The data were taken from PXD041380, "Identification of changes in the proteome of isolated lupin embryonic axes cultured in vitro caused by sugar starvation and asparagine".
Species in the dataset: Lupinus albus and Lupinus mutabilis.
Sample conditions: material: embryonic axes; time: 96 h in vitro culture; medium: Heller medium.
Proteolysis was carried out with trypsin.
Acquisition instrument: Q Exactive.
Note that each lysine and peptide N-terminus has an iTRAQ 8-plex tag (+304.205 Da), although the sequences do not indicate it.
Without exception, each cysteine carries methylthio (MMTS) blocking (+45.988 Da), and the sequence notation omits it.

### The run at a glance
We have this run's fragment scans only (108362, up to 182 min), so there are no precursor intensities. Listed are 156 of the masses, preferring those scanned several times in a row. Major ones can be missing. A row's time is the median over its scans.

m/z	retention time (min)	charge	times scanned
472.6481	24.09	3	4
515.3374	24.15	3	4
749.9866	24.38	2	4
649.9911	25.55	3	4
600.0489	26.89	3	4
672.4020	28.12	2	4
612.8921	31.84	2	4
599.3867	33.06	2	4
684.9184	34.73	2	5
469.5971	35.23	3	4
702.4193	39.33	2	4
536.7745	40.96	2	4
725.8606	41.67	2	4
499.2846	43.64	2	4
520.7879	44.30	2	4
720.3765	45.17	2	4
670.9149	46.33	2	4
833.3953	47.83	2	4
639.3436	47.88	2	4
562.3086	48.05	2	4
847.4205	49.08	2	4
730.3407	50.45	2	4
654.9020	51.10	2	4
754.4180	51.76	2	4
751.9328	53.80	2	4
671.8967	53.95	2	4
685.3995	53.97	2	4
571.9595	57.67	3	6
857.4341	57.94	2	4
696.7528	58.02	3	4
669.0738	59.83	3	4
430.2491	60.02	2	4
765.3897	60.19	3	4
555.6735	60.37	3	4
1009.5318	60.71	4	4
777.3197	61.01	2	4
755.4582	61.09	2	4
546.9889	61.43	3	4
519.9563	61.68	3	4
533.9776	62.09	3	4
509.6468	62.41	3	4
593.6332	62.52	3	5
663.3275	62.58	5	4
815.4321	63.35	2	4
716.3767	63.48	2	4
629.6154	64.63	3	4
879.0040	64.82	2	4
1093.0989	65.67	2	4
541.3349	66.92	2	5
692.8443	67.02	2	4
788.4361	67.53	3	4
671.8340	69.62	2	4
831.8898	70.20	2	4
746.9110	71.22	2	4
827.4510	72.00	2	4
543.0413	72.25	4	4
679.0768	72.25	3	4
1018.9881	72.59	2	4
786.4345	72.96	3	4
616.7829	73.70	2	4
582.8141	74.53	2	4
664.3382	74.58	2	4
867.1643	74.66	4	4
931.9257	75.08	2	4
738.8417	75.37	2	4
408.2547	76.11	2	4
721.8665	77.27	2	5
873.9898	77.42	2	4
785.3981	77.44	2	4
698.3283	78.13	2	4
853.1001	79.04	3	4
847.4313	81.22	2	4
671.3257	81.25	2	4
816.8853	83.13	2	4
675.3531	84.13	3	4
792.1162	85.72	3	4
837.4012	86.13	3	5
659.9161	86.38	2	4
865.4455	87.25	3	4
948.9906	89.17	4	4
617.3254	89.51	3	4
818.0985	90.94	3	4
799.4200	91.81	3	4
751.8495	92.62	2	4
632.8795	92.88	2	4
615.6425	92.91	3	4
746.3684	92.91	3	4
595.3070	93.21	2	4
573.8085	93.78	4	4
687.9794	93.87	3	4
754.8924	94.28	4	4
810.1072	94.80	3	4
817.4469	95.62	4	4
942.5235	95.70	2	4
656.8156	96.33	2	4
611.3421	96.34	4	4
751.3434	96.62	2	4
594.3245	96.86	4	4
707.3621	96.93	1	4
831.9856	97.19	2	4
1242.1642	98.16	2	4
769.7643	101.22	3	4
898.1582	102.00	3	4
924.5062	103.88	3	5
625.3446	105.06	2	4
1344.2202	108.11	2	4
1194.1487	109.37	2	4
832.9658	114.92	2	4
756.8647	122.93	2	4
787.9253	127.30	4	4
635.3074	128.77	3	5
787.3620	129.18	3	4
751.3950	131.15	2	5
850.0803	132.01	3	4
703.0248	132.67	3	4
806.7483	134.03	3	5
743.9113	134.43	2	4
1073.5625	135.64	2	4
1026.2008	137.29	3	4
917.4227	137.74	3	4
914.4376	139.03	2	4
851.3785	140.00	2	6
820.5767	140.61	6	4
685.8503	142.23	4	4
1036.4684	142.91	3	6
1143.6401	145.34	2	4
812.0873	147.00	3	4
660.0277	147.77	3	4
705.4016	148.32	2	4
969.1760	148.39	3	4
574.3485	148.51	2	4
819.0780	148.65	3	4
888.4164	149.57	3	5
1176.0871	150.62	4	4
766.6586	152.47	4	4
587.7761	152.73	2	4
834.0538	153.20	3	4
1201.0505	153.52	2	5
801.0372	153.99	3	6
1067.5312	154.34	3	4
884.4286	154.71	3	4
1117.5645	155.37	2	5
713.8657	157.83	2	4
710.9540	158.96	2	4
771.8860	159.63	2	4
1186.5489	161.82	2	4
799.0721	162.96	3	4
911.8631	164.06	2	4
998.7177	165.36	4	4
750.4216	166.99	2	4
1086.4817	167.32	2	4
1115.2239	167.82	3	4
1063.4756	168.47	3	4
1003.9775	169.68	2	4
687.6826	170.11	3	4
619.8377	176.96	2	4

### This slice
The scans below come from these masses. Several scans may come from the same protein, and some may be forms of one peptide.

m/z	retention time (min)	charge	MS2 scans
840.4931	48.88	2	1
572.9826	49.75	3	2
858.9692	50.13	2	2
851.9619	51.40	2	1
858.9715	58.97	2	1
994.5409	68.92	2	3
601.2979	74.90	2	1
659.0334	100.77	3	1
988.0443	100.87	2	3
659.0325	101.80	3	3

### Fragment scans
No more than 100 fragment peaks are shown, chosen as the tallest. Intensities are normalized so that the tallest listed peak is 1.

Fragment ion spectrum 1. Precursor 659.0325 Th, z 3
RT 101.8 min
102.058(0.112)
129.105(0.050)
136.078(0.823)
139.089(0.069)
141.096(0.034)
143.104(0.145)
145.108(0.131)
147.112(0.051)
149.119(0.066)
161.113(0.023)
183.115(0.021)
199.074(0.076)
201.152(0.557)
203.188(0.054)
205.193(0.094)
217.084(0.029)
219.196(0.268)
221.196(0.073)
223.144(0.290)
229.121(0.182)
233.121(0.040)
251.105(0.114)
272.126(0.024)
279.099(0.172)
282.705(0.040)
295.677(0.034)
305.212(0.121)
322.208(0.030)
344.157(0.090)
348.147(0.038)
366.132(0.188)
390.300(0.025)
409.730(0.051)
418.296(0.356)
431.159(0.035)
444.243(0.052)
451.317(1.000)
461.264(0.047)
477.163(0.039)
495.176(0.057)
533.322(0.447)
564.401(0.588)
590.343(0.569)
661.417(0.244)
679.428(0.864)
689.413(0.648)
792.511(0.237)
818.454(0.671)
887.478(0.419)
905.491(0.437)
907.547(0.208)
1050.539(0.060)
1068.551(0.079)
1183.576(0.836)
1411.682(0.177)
Candidate: LDGVESYDIDLK, 0.99
Ions assigned: y1 +K = 451.317 | y2 +L = 564.401 | y2++ = 282.705 | y3 +D = 679.428 | y4 +I = 792.511 | y5 +D = 907.547 | b1 +L = 418.296 | b2 +D = 533.322 | b3 +G = 590.343 | b4 +V = 689.413 | b5 +E = 818.454 | b6 +S = 905.491 | b7 +Y = 1068.551 | b8 +D = 1183.576 | b10 +ID = 1411.682 | y3-H2O = 661.417 | b6-H2O = 887.478 | b7-H2O = 1050.539 | a1 = 390.300 | internal DGV = 272.126 | internal YD = 279.099 | internal SYD = 366.132 | intact tag = 305.212

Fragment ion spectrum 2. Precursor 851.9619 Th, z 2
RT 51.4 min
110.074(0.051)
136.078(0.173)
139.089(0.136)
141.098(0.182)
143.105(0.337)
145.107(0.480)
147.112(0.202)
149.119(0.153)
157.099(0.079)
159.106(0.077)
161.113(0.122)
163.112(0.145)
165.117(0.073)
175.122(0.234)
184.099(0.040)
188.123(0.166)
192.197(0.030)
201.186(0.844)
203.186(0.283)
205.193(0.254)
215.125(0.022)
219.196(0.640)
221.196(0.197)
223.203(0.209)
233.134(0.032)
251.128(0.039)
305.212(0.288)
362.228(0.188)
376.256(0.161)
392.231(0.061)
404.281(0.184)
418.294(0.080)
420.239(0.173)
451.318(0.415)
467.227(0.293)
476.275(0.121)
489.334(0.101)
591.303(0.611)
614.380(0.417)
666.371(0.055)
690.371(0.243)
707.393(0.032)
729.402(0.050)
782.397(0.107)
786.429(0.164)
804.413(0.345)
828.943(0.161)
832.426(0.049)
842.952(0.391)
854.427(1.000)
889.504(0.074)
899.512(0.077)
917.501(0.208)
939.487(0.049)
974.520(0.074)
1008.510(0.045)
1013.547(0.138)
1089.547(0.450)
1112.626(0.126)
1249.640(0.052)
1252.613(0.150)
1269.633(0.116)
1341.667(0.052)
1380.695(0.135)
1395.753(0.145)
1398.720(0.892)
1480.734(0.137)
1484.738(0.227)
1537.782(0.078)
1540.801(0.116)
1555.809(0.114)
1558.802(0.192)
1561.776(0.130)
Candidate: GNDVNLGDYK, 0.99
Ions assigned: y1 +K = 451.318 | y2 +Y = 614.380 | y3 +D = 729.402 | y4 +G = 786.429 | y5 +L = 899.512 | y6 +N = 1013.547 | y7 +V = 1112.626 | b2 +GN = 476.275 | b3 +D = 591.303 | b4 +V = 690.371 | b5 +N = 804.413 | b6 +L = 917.501 | b7 +G = 974.520 | b8 +D = 1089.547 | b9 +Y = 1252.613 | a6 = 889.504 | prec-H2O++ = 842.952 | intact tag = 305.212

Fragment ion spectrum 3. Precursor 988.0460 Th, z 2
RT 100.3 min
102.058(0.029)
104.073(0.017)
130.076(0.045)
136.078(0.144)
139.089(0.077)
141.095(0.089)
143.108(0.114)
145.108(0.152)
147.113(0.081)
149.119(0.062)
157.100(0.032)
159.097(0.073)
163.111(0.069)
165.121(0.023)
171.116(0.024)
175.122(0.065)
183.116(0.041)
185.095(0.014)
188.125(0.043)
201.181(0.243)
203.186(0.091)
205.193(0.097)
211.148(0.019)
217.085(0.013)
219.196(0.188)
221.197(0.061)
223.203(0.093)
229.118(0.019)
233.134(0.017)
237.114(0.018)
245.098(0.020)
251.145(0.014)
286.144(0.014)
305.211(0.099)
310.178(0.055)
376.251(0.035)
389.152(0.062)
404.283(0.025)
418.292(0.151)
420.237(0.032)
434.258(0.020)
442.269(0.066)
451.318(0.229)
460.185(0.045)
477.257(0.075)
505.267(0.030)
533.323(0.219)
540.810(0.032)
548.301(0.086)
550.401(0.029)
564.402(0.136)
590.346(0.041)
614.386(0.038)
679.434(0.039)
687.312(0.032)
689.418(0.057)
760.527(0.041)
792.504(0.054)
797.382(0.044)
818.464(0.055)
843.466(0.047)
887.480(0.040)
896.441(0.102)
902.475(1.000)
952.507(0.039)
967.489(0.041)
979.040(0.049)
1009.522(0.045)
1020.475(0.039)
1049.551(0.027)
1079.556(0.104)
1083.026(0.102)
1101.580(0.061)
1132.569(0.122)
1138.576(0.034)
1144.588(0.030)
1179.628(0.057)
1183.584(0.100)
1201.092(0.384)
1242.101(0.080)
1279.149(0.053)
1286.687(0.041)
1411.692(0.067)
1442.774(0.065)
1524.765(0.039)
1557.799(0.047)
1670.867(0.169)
Same neutral mass as scan 1, at another charge. The peaks in common include scan 1's b4, b5, b8, b10, y1, y2, y3 and y4.
Candidate: LDGVESYDIDLK, 0.99
Ions assigned: y1 +K = 451.318 | y2 +L = 564.402 | y3 +D = 679.434 | y4 +I = 792.504 | y8 = 1286.687 | y10 +GV = 1442.774 | y11 +D = 1557.799 | b1 +L = 418.292 | b2 +D = 533.323 | b3 +G = 590.346 | b4 +V = 689.418 | b5 +E = 818.464 | b8 +SYD = 1183.584 | b10 +ID = 1411.692 | b11 +L = 1524.765 | b6-H2O = 887.480 | prec-H2O++ = 979.040 | Y immonium = 136.078 | intact tag = 305.211

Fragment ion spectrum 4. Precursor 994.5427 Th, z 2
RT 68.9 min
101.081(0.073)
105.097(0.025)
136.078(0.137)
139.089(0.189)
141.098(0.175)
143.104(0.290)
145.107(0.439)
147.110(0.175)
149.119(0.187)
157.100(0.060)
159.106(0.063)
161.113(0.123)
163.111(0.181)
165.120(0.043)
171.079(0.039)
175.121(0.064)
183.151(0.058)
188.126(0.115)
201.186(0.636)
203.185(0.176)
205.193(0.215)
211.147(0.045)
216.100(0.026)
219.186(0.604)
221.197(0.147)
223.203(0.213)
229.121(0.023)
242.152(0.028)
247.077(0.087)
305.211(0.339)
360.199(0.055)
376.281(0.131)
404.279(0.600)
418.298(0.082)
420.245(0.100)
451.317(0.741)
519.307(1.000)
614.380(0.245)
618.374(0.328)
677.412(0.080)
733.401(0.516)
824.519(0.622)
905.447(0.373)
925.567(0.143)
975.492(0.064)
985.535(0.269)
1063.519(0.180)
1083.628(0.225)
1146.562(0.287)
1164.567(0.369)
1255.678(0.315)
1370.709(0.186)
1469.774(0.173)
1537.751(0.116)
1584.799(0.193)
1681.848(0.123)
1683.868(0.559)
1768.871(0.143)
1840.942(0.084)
Candidate: VDVN[Deamidated]GDSATPLYK, 0.99
Ions assigned: y1 +K = 451.317 | y2 +Y = 614.380 | y4 +PL = 824.519 | y5 +T = 925.567 | y7 +SA = 1083.628 | y9 +GD = 1255.678 | y10 +N[Deamidated] = 1370.709 | y11 +V = 1469.774 | y12 +D = 1584.799 | b1 +V = 404.279 | b2 +D = 519.307 | b3 +V = 618.374 | b4 +N[Deamidated] = 733.401 | b6 +GD = 905.447 | b8 +SA = 1063.519 | b9 +T = 1164.567 | b12 +PLY = 1537.751 | b9-H2O = 1146.562 | a1 = 376.281 | prec-H2O++ = 985.535 | Y immonium = 136.078 | intact tag = 305.211

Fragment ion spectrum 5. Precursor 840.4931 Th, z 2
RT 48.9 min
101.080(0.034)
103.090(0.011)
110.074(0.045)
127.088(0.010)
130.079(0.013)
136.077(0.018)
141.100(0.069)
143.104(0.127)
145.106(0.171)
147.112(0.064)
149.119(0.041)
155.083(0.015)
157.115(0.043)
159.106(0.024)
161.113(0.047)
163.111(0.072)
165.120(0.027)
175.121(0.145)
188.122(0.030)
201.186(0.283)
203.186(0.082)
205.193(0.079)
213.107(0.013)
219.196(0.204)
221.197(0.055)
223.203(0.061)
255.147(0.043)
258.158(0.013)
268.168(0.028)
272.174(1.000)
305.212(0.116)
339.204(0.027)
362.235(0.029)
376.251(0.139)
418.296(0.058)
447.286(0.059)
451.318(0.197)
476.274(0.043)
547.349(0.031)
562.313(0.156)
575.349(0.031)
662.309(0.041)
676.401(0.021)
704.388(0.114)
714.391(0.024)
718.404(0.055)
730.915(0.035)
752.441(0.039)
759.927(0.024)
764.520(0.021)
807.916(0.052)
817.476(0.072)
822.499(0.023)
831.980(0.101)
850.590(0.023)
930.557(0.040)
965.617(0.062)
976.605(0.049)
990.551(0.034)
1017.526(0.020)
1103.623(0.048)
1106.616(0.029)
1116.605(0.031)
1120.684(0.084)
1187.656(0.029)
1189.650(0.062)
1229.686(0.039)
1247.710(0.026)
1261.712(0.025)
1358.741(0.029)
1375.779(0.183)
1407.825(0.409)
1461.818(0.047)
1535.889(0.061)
Candidate: GNVEPDTVLK, 0.90
Ions assigned: y1 +K = 451.318 | y4 +TVL = 764.520 | y6 +PD = 976.605 | b1 +G = 362.235 | b2 +N = 476.274 | b3 +V = 575.349 | b4 +E = 704.388 | b7 +PDT = 1017.526 | b8 +V = 1116.605 | b9 +L = 1229.686 | a3 = 547.349 | a4 = 676.401 | prec-NH3++ = 831.980 | intact tag = 305.212

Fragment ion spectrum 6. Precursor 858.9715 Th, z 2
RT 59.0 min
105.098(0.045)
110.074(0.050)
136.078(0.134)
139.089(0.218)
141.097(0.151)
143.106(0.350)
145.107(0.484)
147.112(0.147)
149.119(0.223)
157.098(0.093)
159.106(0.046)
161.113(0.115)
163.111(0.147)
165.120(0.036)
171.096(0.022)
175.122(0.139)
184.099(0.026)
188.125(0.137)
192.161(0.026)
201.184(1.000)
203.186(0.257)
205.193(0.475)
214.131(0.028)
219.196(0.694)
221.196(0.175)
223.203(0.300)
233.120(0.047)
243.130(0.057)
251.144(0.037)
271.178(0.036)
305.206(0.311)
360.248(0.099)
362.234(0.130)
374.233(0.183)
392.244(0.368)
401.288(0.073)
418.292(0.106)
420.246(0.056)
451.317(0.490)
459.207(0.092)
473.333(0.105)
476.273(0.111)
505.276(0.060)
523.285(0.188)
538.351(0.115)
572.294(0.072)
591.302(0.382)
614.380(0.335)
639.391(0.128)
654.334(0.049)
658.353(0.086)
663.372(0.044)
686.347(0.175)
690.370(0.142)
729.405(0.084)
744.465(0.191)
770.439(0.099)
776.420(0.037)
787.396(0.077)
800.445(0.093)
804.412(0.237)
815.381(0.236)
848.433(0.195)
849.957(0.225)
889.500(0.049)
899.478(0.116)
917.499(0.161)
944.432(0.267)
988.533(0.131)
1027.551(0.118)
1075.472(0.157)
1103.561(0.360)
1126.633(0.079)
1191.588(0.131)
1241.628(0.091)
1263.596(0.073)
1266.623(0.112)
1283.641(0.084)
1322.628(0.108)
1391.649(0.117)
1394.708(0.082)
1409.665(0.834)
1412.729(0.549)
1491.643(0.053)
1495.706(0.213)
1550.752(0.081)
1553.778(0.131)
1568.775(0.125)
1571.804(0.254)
Candidate: unknown

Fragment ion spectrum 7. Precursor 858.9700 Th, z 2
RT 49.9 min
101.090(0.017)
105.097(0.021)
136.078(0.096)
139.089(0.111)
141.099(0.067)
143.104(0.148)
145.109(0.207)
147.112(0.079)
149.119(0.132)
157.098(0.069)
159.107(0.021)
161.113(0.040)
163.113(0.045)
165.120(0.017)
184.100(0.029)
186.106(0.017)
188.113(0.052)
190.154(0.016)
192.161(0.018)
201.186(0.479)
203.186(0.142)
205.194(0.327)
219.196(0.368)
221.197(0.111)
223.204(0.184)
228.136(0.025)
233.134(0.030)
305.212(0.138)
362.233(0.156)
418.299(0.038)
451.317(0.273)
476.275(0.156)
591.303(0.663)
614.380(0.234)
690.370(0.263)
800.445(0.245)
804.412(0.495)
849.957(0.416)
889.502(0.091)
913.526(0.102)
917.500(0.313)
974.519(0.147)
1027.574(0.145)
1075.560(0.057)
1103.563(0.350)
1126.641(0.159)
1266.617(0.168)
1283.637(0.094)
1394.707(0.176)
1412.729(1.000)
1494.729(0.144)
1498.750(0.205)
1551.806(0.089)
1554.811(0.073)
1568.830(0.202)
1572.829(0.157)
Candidate: none found

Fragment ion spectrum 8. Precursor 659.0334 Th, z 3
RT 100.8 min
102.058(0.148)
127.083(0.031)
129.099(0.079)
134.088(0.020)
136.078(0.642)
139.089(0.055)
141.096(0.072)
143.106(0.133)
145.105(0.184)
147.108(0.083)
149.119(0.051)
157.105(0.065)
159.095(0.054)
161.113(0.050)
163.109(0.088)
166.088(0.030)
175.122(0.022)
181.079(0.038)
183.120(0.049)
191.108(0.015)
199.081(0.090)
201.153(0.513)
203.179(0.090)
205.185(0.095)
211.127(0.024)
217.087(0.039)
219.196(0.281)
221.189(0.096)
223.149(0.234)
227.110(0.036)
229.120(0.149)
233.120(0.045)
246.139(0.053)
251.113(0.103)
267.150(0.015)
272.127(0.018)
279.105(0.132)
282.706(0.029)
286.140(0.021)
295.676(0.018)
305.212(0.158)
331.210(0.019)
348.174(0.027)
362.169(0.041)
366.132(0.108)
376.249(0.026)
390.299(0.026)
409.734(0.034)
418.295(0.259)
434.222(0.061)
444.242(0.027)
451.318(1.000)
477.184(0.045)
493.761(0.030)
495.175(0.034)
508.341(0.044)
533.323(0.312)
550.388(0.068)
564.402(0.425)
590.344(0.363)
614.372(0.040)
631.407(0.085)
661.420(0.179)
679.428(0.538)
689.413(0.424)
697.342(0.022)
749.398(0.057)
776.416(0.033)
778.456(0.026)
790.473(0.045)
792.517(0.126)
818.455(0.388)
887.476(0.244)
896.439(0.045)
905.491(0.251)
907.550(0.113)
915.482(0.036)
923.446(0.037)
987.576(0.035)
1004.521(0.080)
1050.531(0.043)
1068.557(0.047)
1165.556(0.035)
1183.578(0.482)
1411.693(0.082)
The same neutral mass as scan 3, in a different charge state and at about the same time. Recurring here: scan 3's b4, b5, b8, b10, y1, y2, y3 and y4.
Candidate: LDGVESYDIDLK, 0.99
Ions assigned: y1 +K = 451.318 | y2 +L = 564.402 | y2++ = 282.706 | y3 +D = 679.428 | y4 +I = 792.517 | b1 +L = 418.295 | b2 +D = 533.323 | b3 +G = 590.344 | b4 +V = 689.413 | b5 +E = 818.455 | b6 +S = 905.491 | b7 +Y = 1068.557 | b8 +D = 1183.578 | b10 +ID = 1411.693 | y3-H2O = 661.420 | y3-H2O++ = 331.210 | b6-H2O = 887.476 | b7-H2O = 1050.531 | a1 = 390.299 | internal VE = 229.120 | internal GVE = 286.140 | internal SYD = 366.132 | internal ESYD = 495.175 | intact tag = 305.212

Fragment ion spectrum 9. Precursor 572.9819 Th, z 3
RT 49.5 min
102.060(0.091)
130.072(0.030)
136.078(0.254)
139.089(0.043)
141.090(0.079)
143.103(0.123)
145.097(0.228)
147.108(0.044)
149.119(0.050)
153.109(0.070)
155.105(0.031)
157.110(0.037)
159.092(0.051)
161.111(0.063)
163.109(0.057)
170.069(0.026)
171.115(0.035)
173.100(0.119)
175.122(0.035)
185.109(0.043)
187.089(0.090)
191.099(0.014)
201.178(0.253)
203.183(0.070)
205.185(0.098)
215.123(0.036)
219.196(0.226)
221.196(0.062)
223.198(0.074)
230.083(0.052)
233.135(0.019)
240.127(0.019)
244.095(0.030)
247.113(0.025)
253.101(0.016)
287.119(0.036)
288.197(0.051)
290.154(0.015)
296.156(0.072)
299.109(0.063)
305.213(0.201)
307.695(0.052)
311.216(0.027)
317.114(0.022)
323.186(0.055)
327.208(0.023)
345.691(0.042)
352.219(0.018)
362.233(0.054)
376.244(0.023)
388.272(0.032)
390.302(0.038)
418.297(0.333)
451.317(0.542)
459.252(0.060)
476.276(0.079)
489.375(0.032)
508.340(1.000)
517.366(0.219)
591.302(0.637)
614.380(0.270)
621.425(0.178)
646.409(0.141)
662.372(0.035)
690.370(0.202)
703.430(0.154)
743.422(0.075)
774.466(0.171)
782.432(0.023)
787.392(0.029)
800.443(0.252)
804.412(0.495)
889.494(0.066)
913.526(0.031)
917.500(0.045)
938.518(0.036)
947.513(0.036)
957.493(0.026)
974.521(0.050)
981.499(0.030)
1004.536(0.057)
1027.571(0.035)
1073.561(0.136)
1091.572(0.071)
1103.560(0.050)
Candidate: not identified

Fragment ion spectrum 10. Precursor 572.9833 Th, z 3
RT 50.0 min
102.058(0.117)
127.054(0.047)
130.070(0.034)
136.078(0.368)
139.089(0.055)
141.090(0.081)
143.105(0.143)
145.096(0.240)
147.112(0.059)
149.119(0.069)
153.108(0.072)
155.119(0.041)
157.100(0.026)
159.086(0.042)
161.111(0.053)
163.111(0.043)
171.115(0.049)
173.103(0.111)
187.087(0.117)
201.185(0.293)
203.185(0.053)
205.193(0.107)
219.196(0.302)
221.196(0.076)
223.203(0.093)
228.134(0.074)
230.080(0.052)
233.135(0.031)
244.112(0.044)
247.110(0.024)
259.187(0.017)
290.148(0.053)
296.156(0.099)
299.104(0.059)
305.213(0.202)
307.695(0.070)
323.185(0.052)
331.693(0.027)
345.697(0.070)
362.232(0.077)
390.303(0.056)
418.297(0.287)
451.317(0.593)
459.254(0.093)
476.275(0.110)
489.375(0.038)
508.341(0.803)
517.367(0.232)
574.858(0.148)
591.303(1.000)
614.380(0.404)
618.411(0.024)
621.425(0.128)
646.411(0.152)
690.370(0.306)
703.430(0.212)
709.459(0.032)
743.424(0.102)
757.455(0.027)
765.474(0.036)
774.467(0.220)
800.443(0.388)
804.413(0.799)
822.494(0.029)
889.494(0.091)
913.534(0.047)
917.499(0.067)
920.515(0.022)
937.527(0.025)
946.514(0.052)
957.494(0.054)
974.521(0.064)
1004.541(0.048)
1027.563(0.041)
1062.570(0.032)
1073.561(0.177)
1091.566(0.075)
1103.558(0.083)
Candidate: no peptide assigned

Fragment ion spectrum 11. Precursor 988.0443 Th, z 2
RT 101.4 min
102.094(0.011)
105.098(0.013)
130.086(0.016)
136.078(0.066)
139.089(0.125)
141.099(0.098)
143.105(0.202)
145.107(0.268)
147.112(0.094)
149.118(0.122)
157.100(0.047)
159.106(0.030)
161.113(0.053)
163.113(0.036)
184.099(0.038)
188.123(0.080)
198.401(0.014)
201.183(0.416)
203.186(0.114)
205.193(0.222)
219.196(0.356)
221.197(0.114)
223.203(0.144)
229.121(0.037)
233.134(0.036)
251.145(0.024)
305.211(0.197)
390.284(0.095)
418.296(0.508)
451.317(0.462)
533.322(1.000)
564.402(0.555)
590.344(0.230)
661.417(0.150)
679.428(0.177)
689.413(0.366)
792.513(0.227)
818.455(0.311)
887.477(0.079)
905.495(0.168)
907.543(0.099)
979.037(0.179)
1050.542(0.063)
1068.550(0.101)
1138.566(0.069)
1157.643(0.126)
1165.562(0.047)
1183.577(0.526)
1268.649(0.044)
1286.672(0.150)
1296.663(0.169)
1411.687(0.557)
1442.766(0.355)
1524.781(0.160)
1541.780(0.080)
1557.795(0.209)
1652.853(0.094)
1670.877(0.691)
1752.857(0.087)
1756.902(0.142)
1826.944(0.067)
Same neutral mass as scan 1, at another charge and at about the same time. Recurring here: that scan's b7, b8, b10, y1, y2, y3, y4 and y5.
Candidate: LDGVESYDIDLK, 0.99
Ions assigned: y1 +K = 451.317 | y2 +L = 564.402 | y3 +D = 679.428 | y4 +I = 792.513 | y5 +D = 907.543 | y7 +SY = 1157.643 | y8 +E = 1286.672 | y10 +GV = 1442.766 | y11 +D = 1557.795 | b1 +L = 418.296 | b2 +D = 533.322 | b3 +G = 590.344 | b4 +V = 689.413 | b5 +E = 818.455 | b6 +S = 905.495 | b7 +Y = 1068.550 | b8 +D = 1183.577 | b9 +I = 1296.663 | b10 +D = 1411.687 | b11 +L = 1524.781 | y3-H2O = 661.417 | b6-H2O = 887.477 | b7-H2O = 1050.542 | b8-H2O = 1165.562 | prec-H2O++ = 979.037 | Y immonium = 136.078 | intact tag = 305.211

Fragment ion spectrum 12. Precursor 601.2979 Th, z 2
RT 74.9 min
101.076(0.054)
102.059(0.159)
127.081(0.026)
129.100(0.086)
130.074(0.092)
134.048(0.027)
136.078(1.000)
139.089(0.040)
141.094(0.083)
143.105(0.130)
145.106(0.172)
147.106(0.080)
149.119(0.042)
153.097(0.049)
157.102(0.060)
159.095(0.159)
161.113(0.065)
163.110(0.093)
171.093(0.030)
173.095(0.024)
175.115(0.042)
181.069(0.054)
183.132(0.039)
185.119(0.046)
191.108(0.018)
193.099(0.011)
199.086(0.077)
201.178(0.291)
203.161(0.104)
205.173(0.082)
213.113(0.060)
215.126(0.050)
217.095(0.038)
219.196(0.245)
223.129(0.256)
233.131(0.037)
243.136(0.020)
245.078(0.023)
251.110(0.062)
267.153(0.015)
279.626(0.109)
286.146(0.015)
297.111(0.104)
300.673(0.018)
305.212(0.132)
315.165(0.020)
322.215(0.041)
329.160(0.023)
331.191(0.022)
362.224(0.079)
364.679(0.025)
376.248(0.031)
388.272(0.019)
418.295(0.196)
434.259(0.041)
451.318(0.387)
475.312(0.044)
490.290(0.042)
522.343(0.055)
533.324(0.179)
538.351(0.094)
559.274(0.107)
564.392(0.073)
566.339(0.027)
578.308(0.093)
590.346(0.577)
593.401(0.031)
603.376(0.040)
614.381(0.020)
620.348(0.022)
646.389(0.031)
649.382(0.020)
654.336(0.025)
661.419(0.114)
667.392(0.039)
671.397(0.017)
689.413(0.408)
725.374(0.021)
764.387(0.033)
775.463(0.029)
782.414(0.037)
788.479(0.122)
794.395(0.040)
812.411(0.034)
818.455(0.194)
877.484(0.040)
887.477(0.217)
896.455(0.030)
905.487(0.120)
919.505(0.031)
Relative to scan 11, this peptide measures about 773.49 Da lighter. Recurring here: that scan's b1, b2, b3, b4, b5 and b6.
Candidate: LDGVESYD, 0.95
Ions assigned: y2 +YD = 297.111 | b1 +L = 418.295 | b2 +D = 533.324 | b3 +G = 590.346 | b4 +V = 689.413 | b5 +E = 818.455 | b6 +S = 905.487 | b4-H2O = 671.397 | b6-H2O = 887.477 | a4 = 661.419 | intact tag = 305.212

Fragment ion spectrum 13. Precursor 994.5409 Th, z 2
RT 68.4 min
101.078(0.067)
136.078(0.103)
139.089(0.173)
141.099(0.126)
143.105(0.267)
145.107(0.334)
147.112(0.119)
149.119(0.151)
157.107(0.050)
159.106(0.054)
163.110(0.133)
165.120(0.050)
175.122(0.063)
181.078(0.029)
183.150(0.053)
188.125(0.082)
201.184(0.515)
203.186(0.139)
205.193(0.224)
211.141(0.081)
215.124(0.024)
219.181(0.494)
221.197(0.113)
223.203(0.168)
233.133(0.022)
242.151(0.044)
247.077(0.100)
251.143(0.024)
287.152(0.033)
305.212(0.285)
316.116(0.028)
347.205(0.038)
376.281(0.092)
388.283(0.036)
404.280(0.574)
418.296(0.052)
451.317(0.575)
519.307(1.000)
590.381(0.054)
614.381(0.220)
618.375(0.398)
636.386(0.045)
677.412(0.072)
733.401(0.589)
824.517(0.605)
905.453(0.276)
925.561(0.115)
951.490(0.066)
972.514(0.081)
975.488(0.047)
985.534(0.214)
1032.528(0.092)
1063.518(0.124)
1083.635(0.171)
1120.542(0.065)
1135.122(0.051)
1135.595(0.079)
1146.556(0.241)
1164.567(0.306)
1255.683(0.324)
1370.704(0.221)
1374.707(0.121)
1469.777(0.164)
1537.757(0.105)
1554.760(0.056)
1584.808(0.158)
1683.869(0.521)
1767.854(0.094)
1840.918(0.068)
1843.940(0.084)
Same precursor as scan 4. The peaks in common include that scan's y2, y4, y5, y7, y9, y10, y11 and y12.
Candidate: VDVN[Deamidated]GDSATPLYK, 0.99
Ions assigned: y1 +K = 451.317 | y2 +Y = 614.381 | y4 +PL = 824.517 | y5 +T = 925.561 | y7 +SA = 1083.635 | y9 +GD = 1255.683 | y10 +N[Deamidated] = 1370.704 | y11 +V = 1469.777 | y12 +D = 1584.808 | b1 +V = 404.280 | b2 +D = 519.307 | b3 +V = 618.375 | b4 +N[Deamidated] = 733.401 | b6 +GD = 905.453 | b8 +SA = 1063.518 | b9 +T = 1164.567 | b11 +PL = 1374.707 | b12 +Y = 1537.757 | b9-H2O = 1146.556 | a1 = 376.281 | a3 = 590.381 | prec-H2O++ = 985.534 | intact tag = 305.212

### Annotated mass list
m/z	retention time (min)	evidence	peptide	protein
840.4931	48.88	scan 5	GNVEPDTVLK	Putative heavy metal-associated domain, HMA (A0A6A4QE12)
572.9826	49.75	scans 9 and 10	unknown	-
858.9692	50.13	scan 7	unknown	-
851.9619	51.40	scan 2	GNDVNLGDYK	Glutathione peroxidase (A0A6A4PBW3)
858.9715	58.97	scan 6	unknown	-
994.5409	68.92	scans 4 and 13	VDVN[Deamidated]GDSATPLYK	Glutathione peroxidase (A0A6A4PBW3)
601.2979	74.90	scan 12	LDGVESYD	Putative heavy metal-associated domain, HMA (A0A6A4QE12)
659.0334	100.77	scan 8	LDGVESYDIDLK	Putative heavy metal-associated domain, HMA (A0A6A4QE12)
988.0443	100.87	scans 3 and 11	LDGVESYDIDLK	Putative heavy metal-associated domain, HMA (A0A6A4QE12)
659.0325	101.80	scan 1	LDGVESYDIDLK	Putative heavy metal-associated domain, HMA (A0A6A4QE12)

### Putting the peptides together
- Scans 1, 3, 5, 8, 11 and 12: 3 peptides of Putative heavy metal-associated domain, HMA (Lalb_Chr06g0170191, A0A6A4QE12, Lupinus albus). These scans cover residues 27-38 and 46-55 of its 69 residues.
- Scans 2, 4 and 13: 2 peptides of Glutathione peroxidase (Lalb_Chr16g0377111, A0A6A4PBW3, Lupinus albus). These scans cover residues 21-30 and 104-116 of its 168 residues.